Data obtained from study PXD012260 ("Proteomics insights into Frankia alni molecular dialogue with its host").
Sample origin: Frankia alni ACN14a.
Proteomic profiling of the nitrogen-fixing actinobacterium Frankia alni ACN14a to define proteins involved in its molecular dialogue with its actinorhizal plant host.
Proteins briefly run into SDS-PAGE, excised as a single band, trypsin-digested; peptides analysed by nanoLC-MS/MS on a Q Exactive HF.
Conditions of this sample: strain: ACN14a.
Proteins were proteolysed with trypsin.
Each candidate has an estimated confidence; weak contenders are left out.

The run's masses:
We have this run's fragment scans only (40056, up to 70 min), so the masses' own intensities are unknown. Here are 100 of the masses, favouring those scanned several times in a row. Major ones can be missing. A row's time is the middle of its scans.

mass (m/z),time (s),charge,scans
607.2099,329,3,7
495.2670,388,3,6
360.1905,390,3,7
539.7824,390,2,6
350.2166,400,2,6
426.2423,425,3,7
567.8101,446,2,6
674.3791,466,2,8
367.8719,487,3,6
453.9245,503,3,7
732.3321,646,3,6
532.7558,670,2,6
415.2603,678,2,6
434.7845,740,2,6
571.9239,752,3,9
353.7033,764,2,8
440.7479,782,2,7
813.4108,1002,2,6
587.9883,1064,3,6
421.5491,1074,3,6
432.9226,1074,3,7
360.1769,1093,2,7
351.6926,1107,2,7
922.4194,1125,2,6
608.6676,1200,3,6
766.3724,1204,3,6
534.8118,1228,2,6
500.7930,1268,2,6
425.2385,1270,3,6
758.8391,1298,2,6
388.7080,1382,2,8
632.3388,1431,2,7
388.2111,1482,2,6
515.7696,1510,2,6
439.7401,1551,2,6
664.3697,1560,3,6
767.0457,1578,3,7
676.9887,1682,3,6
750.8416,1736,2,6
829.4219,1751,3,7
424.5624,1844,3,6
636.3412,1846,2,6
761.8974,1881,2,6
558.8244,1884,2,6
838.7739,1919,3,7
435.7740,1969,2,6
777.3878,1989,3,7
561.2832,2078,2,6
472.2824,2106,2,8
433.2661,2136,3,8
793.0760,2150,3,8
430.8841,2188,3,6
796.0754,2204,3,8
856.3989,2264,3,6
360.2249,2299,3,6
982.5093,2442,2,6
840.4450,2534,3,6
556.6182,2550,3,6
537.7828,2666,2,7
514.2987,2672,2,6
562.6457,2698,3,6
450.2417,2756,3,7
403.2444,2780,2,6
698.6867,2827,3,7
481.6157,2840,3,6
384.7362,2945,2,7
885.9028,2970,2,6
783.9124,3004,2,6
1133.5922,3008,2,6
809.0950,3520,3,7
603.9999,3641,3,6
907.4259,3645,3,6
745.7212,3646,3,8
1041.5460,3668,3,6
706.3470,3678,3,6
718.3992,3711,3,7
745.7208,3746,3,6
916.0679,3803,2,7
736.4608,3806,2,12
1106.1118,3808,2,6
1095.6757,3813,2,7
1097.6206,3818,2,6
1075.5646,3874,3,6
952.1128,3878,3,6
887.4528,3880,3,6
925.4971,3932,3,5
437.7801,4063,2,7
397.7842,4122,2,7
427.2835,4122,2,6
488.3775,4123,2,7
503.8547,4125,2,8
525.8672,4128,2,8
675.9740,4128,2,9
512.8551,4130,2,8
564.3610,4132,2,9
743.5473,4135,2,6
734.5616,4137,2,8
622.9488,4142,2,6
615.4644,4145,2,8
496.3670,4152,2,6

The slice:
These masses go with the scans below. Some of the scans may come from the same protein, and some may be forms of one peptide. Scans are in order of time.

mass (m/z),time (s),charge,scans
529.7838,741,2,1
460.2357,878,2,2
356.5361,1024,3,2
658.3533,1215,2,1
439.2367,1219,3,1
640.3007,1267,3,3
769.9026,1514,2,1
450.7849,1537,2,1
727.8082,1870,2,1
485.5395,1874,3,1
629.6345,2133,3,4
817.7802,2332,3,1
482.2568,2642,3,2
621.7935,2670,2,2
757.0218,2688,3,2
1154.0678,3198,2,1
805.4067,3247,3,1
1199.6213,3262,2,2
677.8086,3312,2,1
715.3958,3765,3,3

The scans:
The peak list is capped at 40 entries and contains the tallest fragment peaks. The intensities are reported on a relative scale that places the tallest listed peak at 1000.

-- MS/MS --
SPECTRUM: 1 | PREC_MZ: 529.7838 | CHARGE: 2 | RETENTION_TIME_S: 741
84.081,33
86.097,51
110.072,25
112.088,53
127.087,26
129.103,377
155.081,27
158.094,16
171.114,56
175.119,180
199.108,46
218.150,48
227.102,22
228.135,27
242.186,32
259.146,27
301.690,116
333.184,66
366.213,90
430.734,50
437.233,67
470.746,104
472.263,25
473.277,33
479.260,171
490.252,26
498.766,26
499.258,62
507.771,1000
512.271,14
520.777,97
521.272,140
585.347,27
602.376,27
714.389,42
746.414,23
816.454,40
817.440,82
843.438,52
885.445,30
Leading candidate: TPEEIRTGR (very strong, 99%)
Source protein: Oxygenase subunit protein (FRAAL1810, Q0RPR9)
Peak assignments: 86.097: L/I immonium | 112.088: R-NH3 immonium | 158.094: y1-NH3 | 171.114: a2 | 175.119: y1 | 199.108: b2 | 301.690: y5^2+ | 366.213: y6^2+ | 430.734: y7^2+ | 470.746: y8-NH3^2+ | 472.263: y4-NH3 | 479.260: y8^2+ | 520.777: precursor-H2O^2+ | 521.272: precursor-NH3^2+ | 585.347: y5-NH3 | 602.376: y5 | 714.389: y6-NH3 | 843.438: y7-NH3

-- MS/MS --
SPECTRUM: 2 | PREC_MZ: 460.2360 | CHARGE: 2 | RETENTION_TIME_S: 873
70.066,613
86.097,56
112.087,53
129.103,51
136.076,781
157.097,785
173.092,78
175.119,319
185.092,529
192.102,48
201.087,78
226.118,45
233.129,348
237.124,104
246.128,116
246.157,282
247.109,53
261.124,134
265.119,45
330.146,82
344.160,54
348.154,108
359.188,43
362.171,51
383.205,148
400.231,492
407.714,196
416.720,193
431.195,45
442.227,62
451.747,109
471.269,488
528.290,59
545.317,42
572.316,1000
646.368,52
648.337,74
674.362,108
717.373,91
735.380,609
Leading candidate: SPYTAPQR (very strong, 99%)
Source protein: Oxygenase subunit protein (FRAAL1810, Q0RPR9)
Peak assignments: 70.066: P immonium | 112.087: R-NH3 immonium | 136.076: Y immonium | 157.097: a2 | 173.092: int TA | 175.119: y1 | 185.092: b2 | 226.118: int PQ | 233.129: int PY-CO | 237.124: int YT-CO | 247.109: int YT-H2O | 261.124: int PY | 265.119: int YT | 330.146: b3-H2O | 344.160: int PYT-H2O | 348.154: b3 | 359.188: y6-H2O^2+ | 362.171: int PYT | 383.205: y3-NH3 | 400.231: y3 | 407.714: y7-H2O^2+ | 416.720: y7^2+ | 431.195: b4-H2O | 471.269: y4 | 572.316: y5 | 717.373: y6-H2O | 735.380: y6

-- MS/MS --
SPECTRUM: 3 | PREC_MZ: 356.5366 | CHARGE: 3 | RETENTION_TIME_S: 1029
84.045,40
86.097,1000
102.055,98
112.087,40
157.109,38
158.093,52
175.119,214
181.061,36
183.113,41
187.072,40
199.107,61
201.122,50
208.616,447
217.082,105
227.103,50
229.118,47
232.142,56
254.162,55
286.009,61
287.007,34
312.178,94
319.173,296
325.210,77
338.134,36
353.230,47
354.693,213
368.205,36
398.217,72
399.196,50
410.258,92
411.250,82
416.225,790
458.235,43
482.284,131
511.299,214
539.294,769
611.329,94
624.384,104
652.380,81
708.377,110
Leading candidate: RPVGELPSGR (very strong, 99%)
Source protein: Oxygenase subunit protein (FRAAL1810, Q0RPR9)
Peak assignments: 84.045: E-H2O immonium | 86.097: L/I immonium | 102.055: E immonium | 112.087: R-NH3 immonium | 157.109: y1-H2O | 158.093: y1-NH3 | 175.119: y1 | 187.072: int GE | 208.616: y4^2+ | 232.142: y2 | 254.162: b2 | 319.173: y3 | 353.230: b3 | 398.217: y4-H2O | 399.196: y4-NH3 | 416.225: y4 | 511.299: y5-H2O | 539.294: b5 | 624.384: a6 | 652.380: b6
Likely also present: LDEPEAVHR, charge 3, m/z 355.85; its peaks: 229.118: b2 | 312.178: y2 | 411.250: y3 | 482.284: y4 | 611.329: y5 | 708.377: y6

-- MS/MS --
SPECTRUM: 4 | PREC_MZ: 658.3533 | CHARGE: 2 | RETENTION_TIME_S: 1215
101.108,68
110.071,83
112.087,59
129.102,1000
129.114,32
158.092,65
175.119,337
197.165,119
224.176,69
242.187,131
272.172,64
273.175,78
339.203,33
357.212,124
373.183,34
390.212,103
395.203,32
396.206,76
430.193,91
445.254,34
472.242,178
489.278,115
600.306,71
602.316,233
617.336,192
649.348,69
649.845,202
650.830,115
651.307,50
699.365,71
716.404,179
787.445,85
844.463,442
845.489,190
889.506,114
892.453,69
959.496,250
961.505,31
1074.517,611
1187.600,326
Leading candidate: KLDDGAVQVTNR (very strong, 99%)
Source protein: MaoC-like domain-containing protein (FRAAL3494, Q0RK22)
Peak assignments: 101.108: a1 | 112.087: R-NH3 immonium | 129.114: R immonium | 158.092: y1-NH3 | 175.119: y1 | 224.176: b2-H2O | 242.187: b2 | 339.203: b3-H2O | 357.212: b3 | 373.183: y3-NH3 | 390.212: y3 | 472.242: b4 | 489.278: y4 | 600.306: b6 | 617.336: y5 | 649.348: precursor-H2O^2+ | 649.845: precursor-NH3^2+ | 699.365: b7 | 716.404: y6 | 787.445: y7 | 844.463: y8 | 959.496: y9 | 1074.517: y10 | 1187.600: y11

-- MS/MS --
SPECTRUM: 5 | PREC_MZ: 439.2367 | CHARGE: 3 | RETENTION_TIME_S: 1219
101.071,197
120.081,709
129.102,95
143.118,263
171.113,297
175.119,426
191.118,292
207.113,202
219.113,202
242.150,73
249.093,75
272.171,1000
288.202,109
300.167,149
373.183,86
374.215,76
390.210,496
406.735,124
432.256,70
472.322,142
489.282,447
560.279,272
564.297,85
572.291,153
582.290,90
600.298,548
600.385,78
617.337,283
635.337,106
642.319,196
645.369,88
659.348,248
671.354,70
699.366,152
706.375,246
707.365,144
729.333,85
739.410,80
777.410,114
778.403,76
The same neutral mass as scan 4, in a different charge state and at about the same time. Shared peaks include scan 4's b6, b7, y1, y3, y4 and y5.
Leading candidate: KLDDGAVQVTNR (strong, 90%)
Source protein: MaoC-like domain-containing protein (FRAAL3494, Q0RK22)
Peak assignments: 101.071: Q immonium | 175.119: y1 | 300.167: y5-H2O^2+ | 373.183: y3-NH3 | 390.210: y3 | 489.282: y4 | 582.290: b6-H2O | 600.298: b6 | 617.337: y5 | 699.366: b7

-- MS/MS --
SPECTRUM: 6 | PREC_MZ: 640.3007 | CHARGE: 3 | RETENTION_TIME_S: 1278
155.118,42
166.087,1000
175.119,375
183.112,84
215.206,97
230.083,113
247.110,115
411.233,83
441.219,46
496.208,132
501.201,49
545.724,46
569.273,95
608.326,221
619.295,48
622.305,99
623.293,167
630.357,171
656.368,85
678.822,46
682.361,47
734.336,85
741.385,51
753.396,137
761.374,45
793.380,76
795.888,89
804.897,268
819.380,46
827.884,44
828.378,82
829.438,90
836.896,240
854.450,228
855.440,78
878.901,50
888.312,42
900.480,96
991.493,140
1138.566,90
Leading candidate: VM(+15.99)STQAM(+15.99)FHTALQHER (very strong, 99%)
Source protein: Oxygenase subunit protein (FRAAL1810, Q0RPR9)
Peak assignments: 175.119: y1 | 183.112: b2-CH4SO | 247.110: b2 | 441.219: y3 | 569.273: y4 | 678.822: y11^2+ | 682.361: y5 | 734.336: y12-NH3^2+ | 753.396: y6 | 761.374: y13-CH4SO^2+ | 793.380: y13^2+ | 804.897: y14-CH4SO^2+ | 827.884: y14-H2O^2+ | 828.378: y14-NH3^2+ | 836.896: y14^2+ | 854.450: y7 | 991.493: y8 | 1138.566: y9

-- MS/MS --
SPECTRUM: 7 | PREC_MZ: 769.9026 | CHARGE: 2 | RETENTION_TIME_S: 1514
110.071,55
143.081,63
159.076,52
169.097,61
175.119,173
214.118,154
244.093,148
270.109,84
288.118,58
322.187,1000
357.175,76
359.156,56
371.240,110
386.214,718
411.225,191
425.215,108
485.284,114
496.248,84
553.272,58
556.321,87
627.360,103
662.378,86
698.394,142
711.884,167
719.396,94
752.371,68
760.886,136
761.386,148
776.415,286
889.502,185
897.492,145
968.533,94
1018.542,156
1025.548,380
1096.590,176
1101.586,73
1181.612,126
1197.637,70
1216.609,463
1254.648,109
Leading candidate: AAAAGTAGAQAAAAVPGGR (very strong, 99%)
Source protein: Uncharacterized protein (FRAAL2880, Q0RLT0)
Peak assignments: 143.081: b2 | 175.119: y1 | 214.118: b3 | 386.214: y4 | 425.215: b6-H2O | 485.284: y5 | 496.248: b7-H2O | 553.272: b8-H2O | 556.321: y6 | 627.360: y7 | 698.394: y8 | 752.371: b10-H2O | 761.386: precursor-NH3^2+ | 897.492: y10 | 968.533: y11 | 1025.548: y12 | 1096.590: y13 | 1197.637: y14 | 1254.648: y15
Likely also present: ASEAYELGGPGHPVR, charge 2, m/z 770.38; its peaks: 159.076: b2 | 288.118: b3 | 359.156: b4 | 371.240: y3 | 662.378: y6 | 719.396: y7 | 776.415: y8 | 889.502: y9 | 1018.542: y10 | 1181.612: y11

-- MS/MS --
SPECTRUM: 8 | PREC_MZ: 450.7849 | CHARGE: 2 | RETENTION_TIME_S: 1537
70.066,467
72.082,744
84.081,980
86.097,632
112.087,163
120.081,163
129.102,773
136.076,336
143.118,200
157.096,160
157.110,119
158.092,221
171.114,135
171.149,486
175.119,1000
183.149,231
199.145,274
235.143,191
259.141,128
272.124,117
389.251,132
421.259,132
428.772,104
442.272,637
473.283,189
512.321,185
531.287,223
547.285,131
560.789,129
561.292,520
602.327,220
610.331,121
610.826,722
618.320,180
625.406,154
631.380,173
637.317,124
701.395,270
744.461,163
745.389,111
Leading candidate: RILELTR (very strong, 99%)
Source protein: Oxygenase subunit protein (FRAAL1810, Q0RPR9)
Peak assignments: 86.097: L/I immonium | 112.087: R-NH3 immonium | 157.110: y1-H2O | 158.092: y1-NH3 | 175.119: y1 | 259.141: y2-NH3 | 389.251: y3 | 442.272: precursor-NH3^2+ | 512.321: b4 | 625.406: b5 | 631.380: y5 | 744.461: y6

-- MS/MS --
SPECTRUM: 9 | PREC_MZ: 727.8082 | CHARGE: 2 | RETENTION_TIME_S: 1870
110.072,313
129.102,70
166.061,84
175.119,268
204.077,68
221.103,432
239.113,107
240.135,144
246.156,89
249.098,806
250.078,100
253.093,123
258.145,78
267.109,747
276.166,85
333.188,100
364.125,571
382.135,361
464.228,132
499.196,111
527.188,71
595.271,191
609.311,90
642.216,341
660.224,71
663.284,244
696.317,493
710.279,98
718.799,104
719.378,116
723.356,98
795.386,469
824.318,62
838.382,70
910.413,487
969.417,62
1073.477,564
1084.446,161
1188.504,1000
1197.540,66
Leading candidate: EHDYDVTMMSAR (very strong, 99%)
Source protein: Oxygenase subunit protein (FRAAL1810, Q0RPR9)
Peak assignments: 110.072: H immonium | 175.119: y1 | 239.113: a2 | 246.156: y2 | 249.098: b2-H2O | 253.093: int HD | 267.109: b2 | 333.188: y3 | 364.125: b3-H2O | 382.135: b3 | 464.228: y4 | 527.188: b4-H2O | 595.271: y5 | 642.216: b5-H2O | 660.224: b5 | 663.284: y11^2+ | 696.317: y6 | 718.799: precursor-H2O^2+ | 795.386: y7 | 910.413: y8 | 1073.477: y9 | 1188.504: y10
Likely also present: GSIIDMDNPEHAR, charge 2, m/z 727.83; its peaks: 258.145: b3 | 609.311: y5 | 723.356: y6 | 838.382: y7 | 969.417: y8 | 1084.446: y9 | 1197.540: y10

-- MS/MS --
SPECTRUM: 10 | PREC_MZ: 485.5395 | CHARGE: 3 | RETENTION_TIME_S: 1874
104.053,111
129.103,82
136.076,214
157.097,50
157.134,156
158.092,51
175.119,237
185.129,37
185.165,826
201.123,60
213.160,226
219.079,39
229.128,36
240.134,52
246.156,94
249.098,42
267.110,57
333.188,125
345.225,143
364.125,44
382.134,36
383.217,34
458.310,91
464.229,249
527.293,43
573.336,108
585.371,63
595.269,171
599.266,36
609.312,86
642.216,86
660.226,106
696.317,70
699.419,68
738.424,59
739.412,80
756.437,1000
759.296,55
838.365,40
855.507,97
Same neutral mass as scan 9, at another charge and at about the same time. The peaks in common include that scan's b3, b5, y1, y2, y3, y4, y5 and y6.
Leading candidate: EHDYDVTMMSAR (very strong, 99%)
Source protein: Oxygenase subunit protein (FRAAL1810, Q0RPR9)
Peak assignments: 104.053: M immonium | 136.076: Y immonium | 158.092: y1-NH3 | 175.119: y1 | 229.128: y2-NH3 | 246.156: y2 | 249.098: b2-H2O | 267.110: b2 | 333.188: y3 | 364.125: b3-H2O | 382.134: b3 | 464.229: y4 | 595.269: y5 | 642.216: b5-H2O | 660.226: b5 | 696.317: y6 | 759.296: b6

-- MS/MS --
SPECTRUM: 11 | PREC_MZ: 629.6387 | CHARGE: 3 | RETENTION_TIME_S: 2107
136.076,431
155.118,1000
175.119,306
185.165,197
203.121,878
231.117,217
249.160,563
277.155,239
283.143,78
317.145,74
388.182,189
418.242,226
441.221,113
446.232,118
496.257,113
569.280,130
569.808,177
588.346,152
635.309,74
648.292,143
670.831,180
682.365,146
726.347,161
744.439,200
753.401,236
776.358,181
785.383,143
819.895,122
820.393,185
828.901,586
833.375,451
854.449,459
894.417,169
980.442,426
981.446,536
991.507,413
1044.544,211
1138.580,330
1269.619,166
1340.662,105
Against scan 6, this peptide measures about 31.99 Da lighter. Recurring here: that scan's y1, y3, y4, y5, y6, y7, y8 and y9.
Leading candidate: VMSTQAMFHTALQHER (very strong, 99%)
Source protein: Oxygenase subunit protein (FRAAL1810, Q0RPR9)
Peak assignments: 175.119: y1 | 203.121: a2 | 231.117: b2 | 317.145: int STQ | 388.182: int STQA | 441.221: y3 | 496.257: y8^2+ | 569.280: y4 | 635.309: y10^2+ | 670.831: y11^2+ | 682.365: y5 | 726.347: y12-NH3^2+ | 753.401: y6 | 785.383: y13^2+ | 819.895: y14-H2O^2+ | 820.393: y14-NH3^2+ | 828.901: y14^2+ | 854.449: y7 | 894.417: y15^2+ | 991.507: y8 | 1138.580: y9 | 1269.619: y10 | 1340.662: y11

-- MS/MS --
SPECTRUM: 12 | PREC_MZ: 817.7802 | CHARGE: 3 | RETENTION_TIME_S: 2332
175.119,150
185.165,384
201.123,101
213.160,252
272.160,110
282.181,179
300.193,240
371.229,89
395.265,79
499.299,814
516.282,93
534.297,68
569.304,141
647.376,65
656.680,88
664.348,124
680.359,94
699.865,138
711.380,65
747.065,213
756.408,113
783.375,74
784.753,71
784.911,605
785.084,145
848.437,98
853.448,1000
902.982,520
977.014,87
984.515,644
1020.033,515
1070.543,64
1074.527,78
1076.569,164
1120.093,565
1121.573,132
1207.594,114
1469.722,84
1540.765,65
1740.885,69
Leading candidate: VLSLAYVHGLAPRPEHPDAPGVR (very strong, 99%)
Source protein: Oxygenase subunit protein (FRAAL1810, Q0RPR9)
Peak assignments: 175.119: y1 | 185.165: a2 | 201.123: int LS | 213.160: b2 | 272.160: int SLA | 282.181: b3-H2O | 300.193: b3 | 395.265: b4-H2O | 499.299: y5 | 647.376: b6 | 664.348: y12^2+ | 699.865: y13^2+ | 711.380: y7 | 747.065: y21^3+ | 756.408: y14^2+ | 784.753: y22^3+ | 784.911: y15^2+ | 785.084: y22^3+ isotope | 848.437: y8 | 853.448: y16^2+ | 902.982: y17^2+ | 977.014: b18^2+ | 984.515: y18^2+ | 1020.033: y19^2+ | 1074.527: y10 | 1076.569: y20^2+ | 1120.093: y21^2+

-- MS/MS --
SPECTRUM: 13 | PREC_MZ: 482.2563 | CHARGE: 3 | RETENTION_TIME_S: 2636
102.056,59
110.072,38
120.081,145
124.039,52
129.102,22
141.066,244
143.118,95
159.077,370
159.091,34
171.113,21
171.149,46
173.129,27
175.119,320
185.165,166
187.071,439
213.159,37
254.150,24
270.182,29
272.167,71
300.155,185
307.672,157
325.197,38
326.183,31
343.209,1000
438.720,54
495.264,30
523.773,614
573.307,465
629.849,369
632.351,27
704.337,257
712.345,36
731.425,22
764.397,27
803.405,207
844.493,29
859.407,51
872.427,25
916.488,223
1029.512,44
Leading candidate: GELVGLFDRDPAR (very strong, 99%)
Source protein: Oxygenase subunit protein (FRAAL1810, Q0RPR9)
Peak assignments: 102.056: E immonium | 120.081: F immonium | 143.118: int GL-CO | 159.077: a2 | 171.113: int GL | 175.119: y1 | 185.165: int LV-CO | 187.071: b2 | 213.159: int LV | 270.182: int LVG | 300.155: b3 | 307.672: y5^2+ | 325.197: y3-H2O | 326.183: y3-NH3 | 343.209: y3 | 438.720: y7^2+ | 495.264: y8^2+ | 523.773: y9^2+ | 573.307: y10^2+ | 629.849: y11^2+ | 859.407: y7-NH3 | 1029.512: y9-NH3

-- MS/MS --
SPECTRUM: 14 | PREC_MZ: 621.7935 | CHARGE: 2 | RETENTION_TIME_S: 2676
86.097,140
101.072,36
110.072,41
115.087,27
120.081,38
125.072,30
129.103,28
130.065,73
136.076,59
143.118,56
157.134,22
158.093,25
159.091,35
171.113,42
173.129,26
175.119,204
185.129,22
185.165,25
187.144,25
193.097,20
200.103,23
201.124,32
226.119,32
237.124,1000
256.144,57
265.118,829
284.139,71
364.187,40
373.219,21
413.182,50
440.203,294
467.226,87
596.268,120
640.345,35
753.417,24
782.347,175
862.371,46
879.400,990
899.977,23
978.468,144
Leading candidate: TYVPWEYER (very strong, 99%)
Source protein: Oxygenase subunit protein (FRAAL1810, Q0RPR9)
Peak assignments: 136.076: Y immonium | 158.093: y1-NH3 | 159.091: W immonium | 175.119: y1 | 237.124: a2 | 256.144: int PW-CO | 265.118: b2 | 284.139: int PW | 364.187: b3 | 413.182: int PWE | 440.203: y6^2+ | 467.226: y3 | 596.268: y4 | 782.347: y5 | 862.371: y6-NH3 | 879.400: y6 | 978.468: y7

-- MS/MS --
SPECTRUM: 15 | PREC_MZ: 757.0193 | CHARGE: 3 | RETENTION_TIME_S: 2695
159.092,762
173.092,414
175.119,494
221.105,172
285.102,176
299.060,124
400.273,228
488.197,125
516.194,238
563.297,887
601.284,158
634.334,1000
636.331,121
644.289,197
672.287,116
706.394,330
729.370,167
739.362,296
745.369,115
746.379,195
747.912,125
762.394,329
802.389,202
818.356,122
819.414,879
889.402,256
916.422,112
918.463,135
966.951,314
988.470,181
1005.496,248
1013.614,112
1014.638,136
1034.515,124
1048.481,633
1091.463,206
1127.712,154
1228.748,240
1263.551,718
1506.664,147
Leading candidate: no confident match
A peptide near this m/z would explain some peaks: TAYTLRPDDDDWGQAGTMVR, charge 3, m/z 756.68; its peaks: 173.092: b2 | 175.119: y1 | 563.297: y5 | 634.334: y6 | 762.394: y7 | 819.414: y8 | 918.463: b8 | 1005.496: y9 | 1263.551: b11

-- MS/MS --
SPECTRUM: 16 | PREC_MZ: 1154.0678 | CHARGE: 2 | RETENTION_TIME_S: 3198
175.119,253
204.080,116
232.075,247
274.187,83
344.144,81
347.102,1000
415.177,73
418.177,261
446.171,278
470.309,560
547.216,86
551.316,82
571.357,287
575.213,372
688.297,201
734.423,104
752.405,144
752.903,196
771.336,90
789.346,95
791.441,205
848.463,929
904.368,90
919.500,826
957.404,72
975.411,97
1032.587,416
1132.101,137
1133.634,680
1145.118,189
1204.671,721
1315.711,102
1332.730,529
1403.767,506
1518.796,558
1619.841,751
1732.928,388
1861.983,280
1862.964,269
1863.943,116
Leading candidate: C(+57.02)ADVELTDAQATLAGGYTPVVR (very strong, 99%)
Source protein: Oxygenase subunit protein (FRAAL1810, Q0RPR9)
Peak assignments: 175.119: y1 | 204.080: a2 | 232.075: b2 | 274.187: y2 | 344.144: int DVE | 347.102: b3 | 418.177: a4 | 446.171: b4 | 470.309: y4 | 547.216: a5 | 571.357: y5 | 575.213: b5 | 688.297: b6 | 734.423: y6 | 771.336: b7-H2O | 789.346: b7 | 791.441: y7 | 848.463: y8 | 904.368: b8 | 919.500: y9 | 957.404: b9-H2O | 975.411: b9 | 1032.587: y10 | 1133.634: y11 | 1204.671: y12 | 1315.711: y13-NH3 | 1332.730: y13 | 1403.767: y14 | 1518.796: y15 | 1619.841: y16 | 1732.928: y17 | 1861.983: y18

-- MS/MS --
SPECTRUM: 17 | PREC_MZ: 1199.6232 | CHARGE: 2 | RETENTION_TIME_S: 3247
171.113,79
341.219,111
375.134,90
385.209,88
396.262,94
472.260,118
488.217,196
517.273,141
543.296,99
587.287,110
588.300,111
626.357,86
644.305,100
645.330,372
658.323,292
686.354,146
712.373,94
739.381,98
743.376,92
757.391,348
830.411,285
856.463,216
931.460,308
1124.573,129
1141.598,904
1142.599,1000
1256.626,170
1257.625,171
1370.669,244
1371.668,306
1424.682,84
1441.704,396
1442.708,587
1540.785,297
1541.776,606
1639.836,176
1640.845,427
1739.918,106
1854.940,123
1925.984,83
Leading candidate: AVLGMADVVVANDPITGQGANNAAK picked at isotope +2 (very strong, 99%)
Source protein: Oxygenase subunit protein (FRAAL1810, Q0RPR9)
Peak assignments: 171.113: b2 | 341.219: b4 | 375.134: int GMAD | 385.209: int ADVV | 472.260: b5 | 517.273: y5 | 543.296: b6 | 645.330: y7 | 658.323: b7 | 739.381: b8-H2O | 757.391: b8 | 830.411: y9 | 856.463: b9 | 931.460: y10 | 1124.573: y12-NH3 | 1141.598: y12 | 1142.599: y12 isotope | 1256.626: y13 | 1257.625: y13 isotope | 1370.669: y14 | 1371.668: y14 isotope | 1424.682: y15-NH3 | 1441.704: y15 | 1442.708: y15 isotope | 1540.785: y16 | 1541.776: y16 isotope | 1639.836: y17 | 1640.845: y17 isotope

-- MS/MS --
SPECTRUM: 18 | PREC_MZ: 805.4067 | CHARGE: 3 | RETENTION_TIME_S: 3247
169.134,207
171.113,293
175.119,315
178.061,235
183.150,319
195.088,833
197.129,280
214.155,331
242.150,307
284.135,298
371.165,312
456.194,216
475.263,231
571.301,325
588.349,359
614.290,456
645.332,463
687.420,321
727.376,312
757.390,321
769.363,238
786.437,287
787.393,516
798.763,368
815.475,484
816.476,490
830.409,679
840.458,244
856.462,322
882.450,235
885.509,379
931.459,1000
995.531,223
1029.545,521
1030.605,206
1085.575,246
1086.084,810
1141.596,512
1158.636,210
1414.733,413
Leading candidate: AVLGM(+15.99)ADVVVAN(+0.98)DPITGQGANNAAK picked at isotope +1 (weak, 55%); else none of these (weak, 45%)
Source protein: Oxygenase subunit protein (FRAAL1810, Q0RPR9), if the peptide is right
Peak assignments: 171.113: b2 | 371.165: int QGAN | 571.301: y12^2+ | 645.332: y7 | 830.409: y9 | 931.459: y10 | 1141.596: y12

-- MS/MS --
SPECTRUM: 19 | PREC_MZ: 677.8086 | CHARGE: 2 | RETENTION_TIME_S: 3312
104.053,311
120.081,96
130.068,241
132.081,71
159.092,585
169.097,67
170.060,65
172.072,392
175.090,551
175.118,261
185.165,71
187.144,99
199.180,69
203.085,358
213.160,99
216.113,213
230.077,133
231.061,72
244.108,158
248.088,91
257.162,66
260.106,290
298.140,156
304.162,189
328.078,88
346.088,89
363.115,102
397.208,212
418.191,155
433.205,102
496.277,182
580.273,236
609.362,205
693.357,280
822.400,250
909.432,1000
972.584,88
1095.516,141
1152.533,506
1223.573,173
Leading candidate: MAGWSELFEER (very strong, 99%)
Source protein: Oxygenase subunit protein (FRAAL1810, Q0RPR9)
Peak assignments: 104.053: M immonium | 120.081: F immonium | 159.092: W immonium | 175.090: a2 | 175.118: y1 | 203.085: b2 | 216.113: int GW-CO | 244.108: int GW | 260.106: b3 | 304.162: y2 | 433.205: y3 | 580.273: y4 | 693.357: y5 | 822.400: y6 | 909.432: y7 | 1095.516: y8 | 1152.533: y9 | 1223.573: y10

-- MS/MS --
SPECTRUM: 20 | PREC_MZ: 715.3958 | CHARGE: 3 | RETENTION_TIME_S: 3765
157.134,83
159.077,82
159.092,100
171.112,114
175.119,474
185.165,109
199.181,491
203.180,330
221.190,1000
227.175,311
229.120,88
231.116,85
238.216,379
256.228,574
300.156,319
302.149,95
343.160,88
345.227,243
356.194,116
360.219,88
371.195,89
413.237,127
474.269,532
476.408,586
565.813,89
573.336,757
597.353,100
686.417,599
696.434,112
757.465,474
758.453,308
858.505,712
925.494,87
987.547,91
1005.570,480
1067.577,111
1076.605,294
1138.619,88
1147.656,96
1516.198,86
Leading candidate: not identified
A peptide near this m/z would explain some peaks: ILADLAVNDAAAFTALVEVAR, charge 3, m/z 715.07; its peaks: 175.119: y1 | 227.175: b2 | 345.227: y3 | 413.237: b4 | 474.269: y4 | 573.336: y5 | 686.417: y6 | 858.505: y8 | 925.494: b9 | 1005.570: y9 | 1067.577: b11 | 1076.605: y10

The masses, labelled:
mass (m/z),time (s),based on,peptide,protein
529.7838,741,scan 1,TPEEIRTGR,Oxygenase subunit protein (Q0RPR9)
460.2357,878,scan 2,SPYTAPQR,Oxygenase subunit protein (Q0RPR9)
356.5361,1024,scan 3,RPVGELPSGR,Oxygenase subunit protein (Q0RPR9)
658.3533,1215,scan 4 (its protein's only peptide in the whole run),KLDDGAVQVTNR,MaoC-like domain-containing protein (Q0RK22) (rests on one peptide)
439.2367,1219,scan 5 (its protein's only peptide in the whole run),KLDDGAVQVTNR,MaoC-like domain-containing protein (Q0RK22) (rests on one peptide)
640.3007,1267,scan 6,VM(+15.99)STQAM(+15.99)FHTALQHER,Oxygenase subunit protein (Q0RPR9)
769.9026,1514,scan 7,AAAAGTAGAQAAAAVPGGR,Uncharacterized protein (Q0RLT0)
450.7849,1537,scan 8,RILELTR,Oxygenase subunit protein (Q0RPR9)
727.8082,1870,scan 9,EHDYDVTMMSAR,Oxygenase subunit protein (Q0RPR9)
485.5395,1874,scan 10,EHDYDVTMMSAR,Oxygenase subunit protein (Q0RPR9)
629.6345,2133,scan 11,VMSTQAMFHTALQHER,Oxygenase subunit protein (Q0RPR9)
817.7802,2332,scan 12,VLSLAYVHGLAPRPEHPDAPGVR,Oxygenase subunit protein (Q0RPR9)
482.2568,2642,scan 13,GELVGLFDRDPAR,Oxygenase subunit protein (Q0RPR9)
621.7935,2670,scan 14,TYVPWEYER,Oxygenase subunit protein (Q0RPR9)
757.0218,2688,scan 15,not assigned,-
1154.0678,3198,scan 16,C(+57.02)ADVELTDAQATLAGGYTPVVR,Oxygenase subunit protein (Q0RPR9)
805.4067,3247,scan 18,AVLGM(+15.99)ADVVVAN(+0.98)DPITGQGANNAAK picked at isotope +1 (uncertain),"Oxygenase subunit protein (Q0RPR9), if the peptide is right"
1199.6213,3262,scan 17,AVLGMADVVVANDPITGQGANNAAK picked at isotope +2,Oxygenase subunit protein (Q0RPR9)
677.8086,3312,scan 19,MAGWSELFEER,Oxygenase subunit protein (Q0RPR9)
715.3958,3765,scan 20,not assigned,-

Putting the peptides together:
- Scans 1, 2, 3, 6, 8, 9, 10, 11, 12, 13, 14, 16, 17 and 19: 12 peptides of Oxygenase subunit protein (FRAAL1810, Q0RPR9). These scans cover residues 22-58, 107-117, 148-191 and 241-313 of its 408 residues. Scan 18 may belong here too.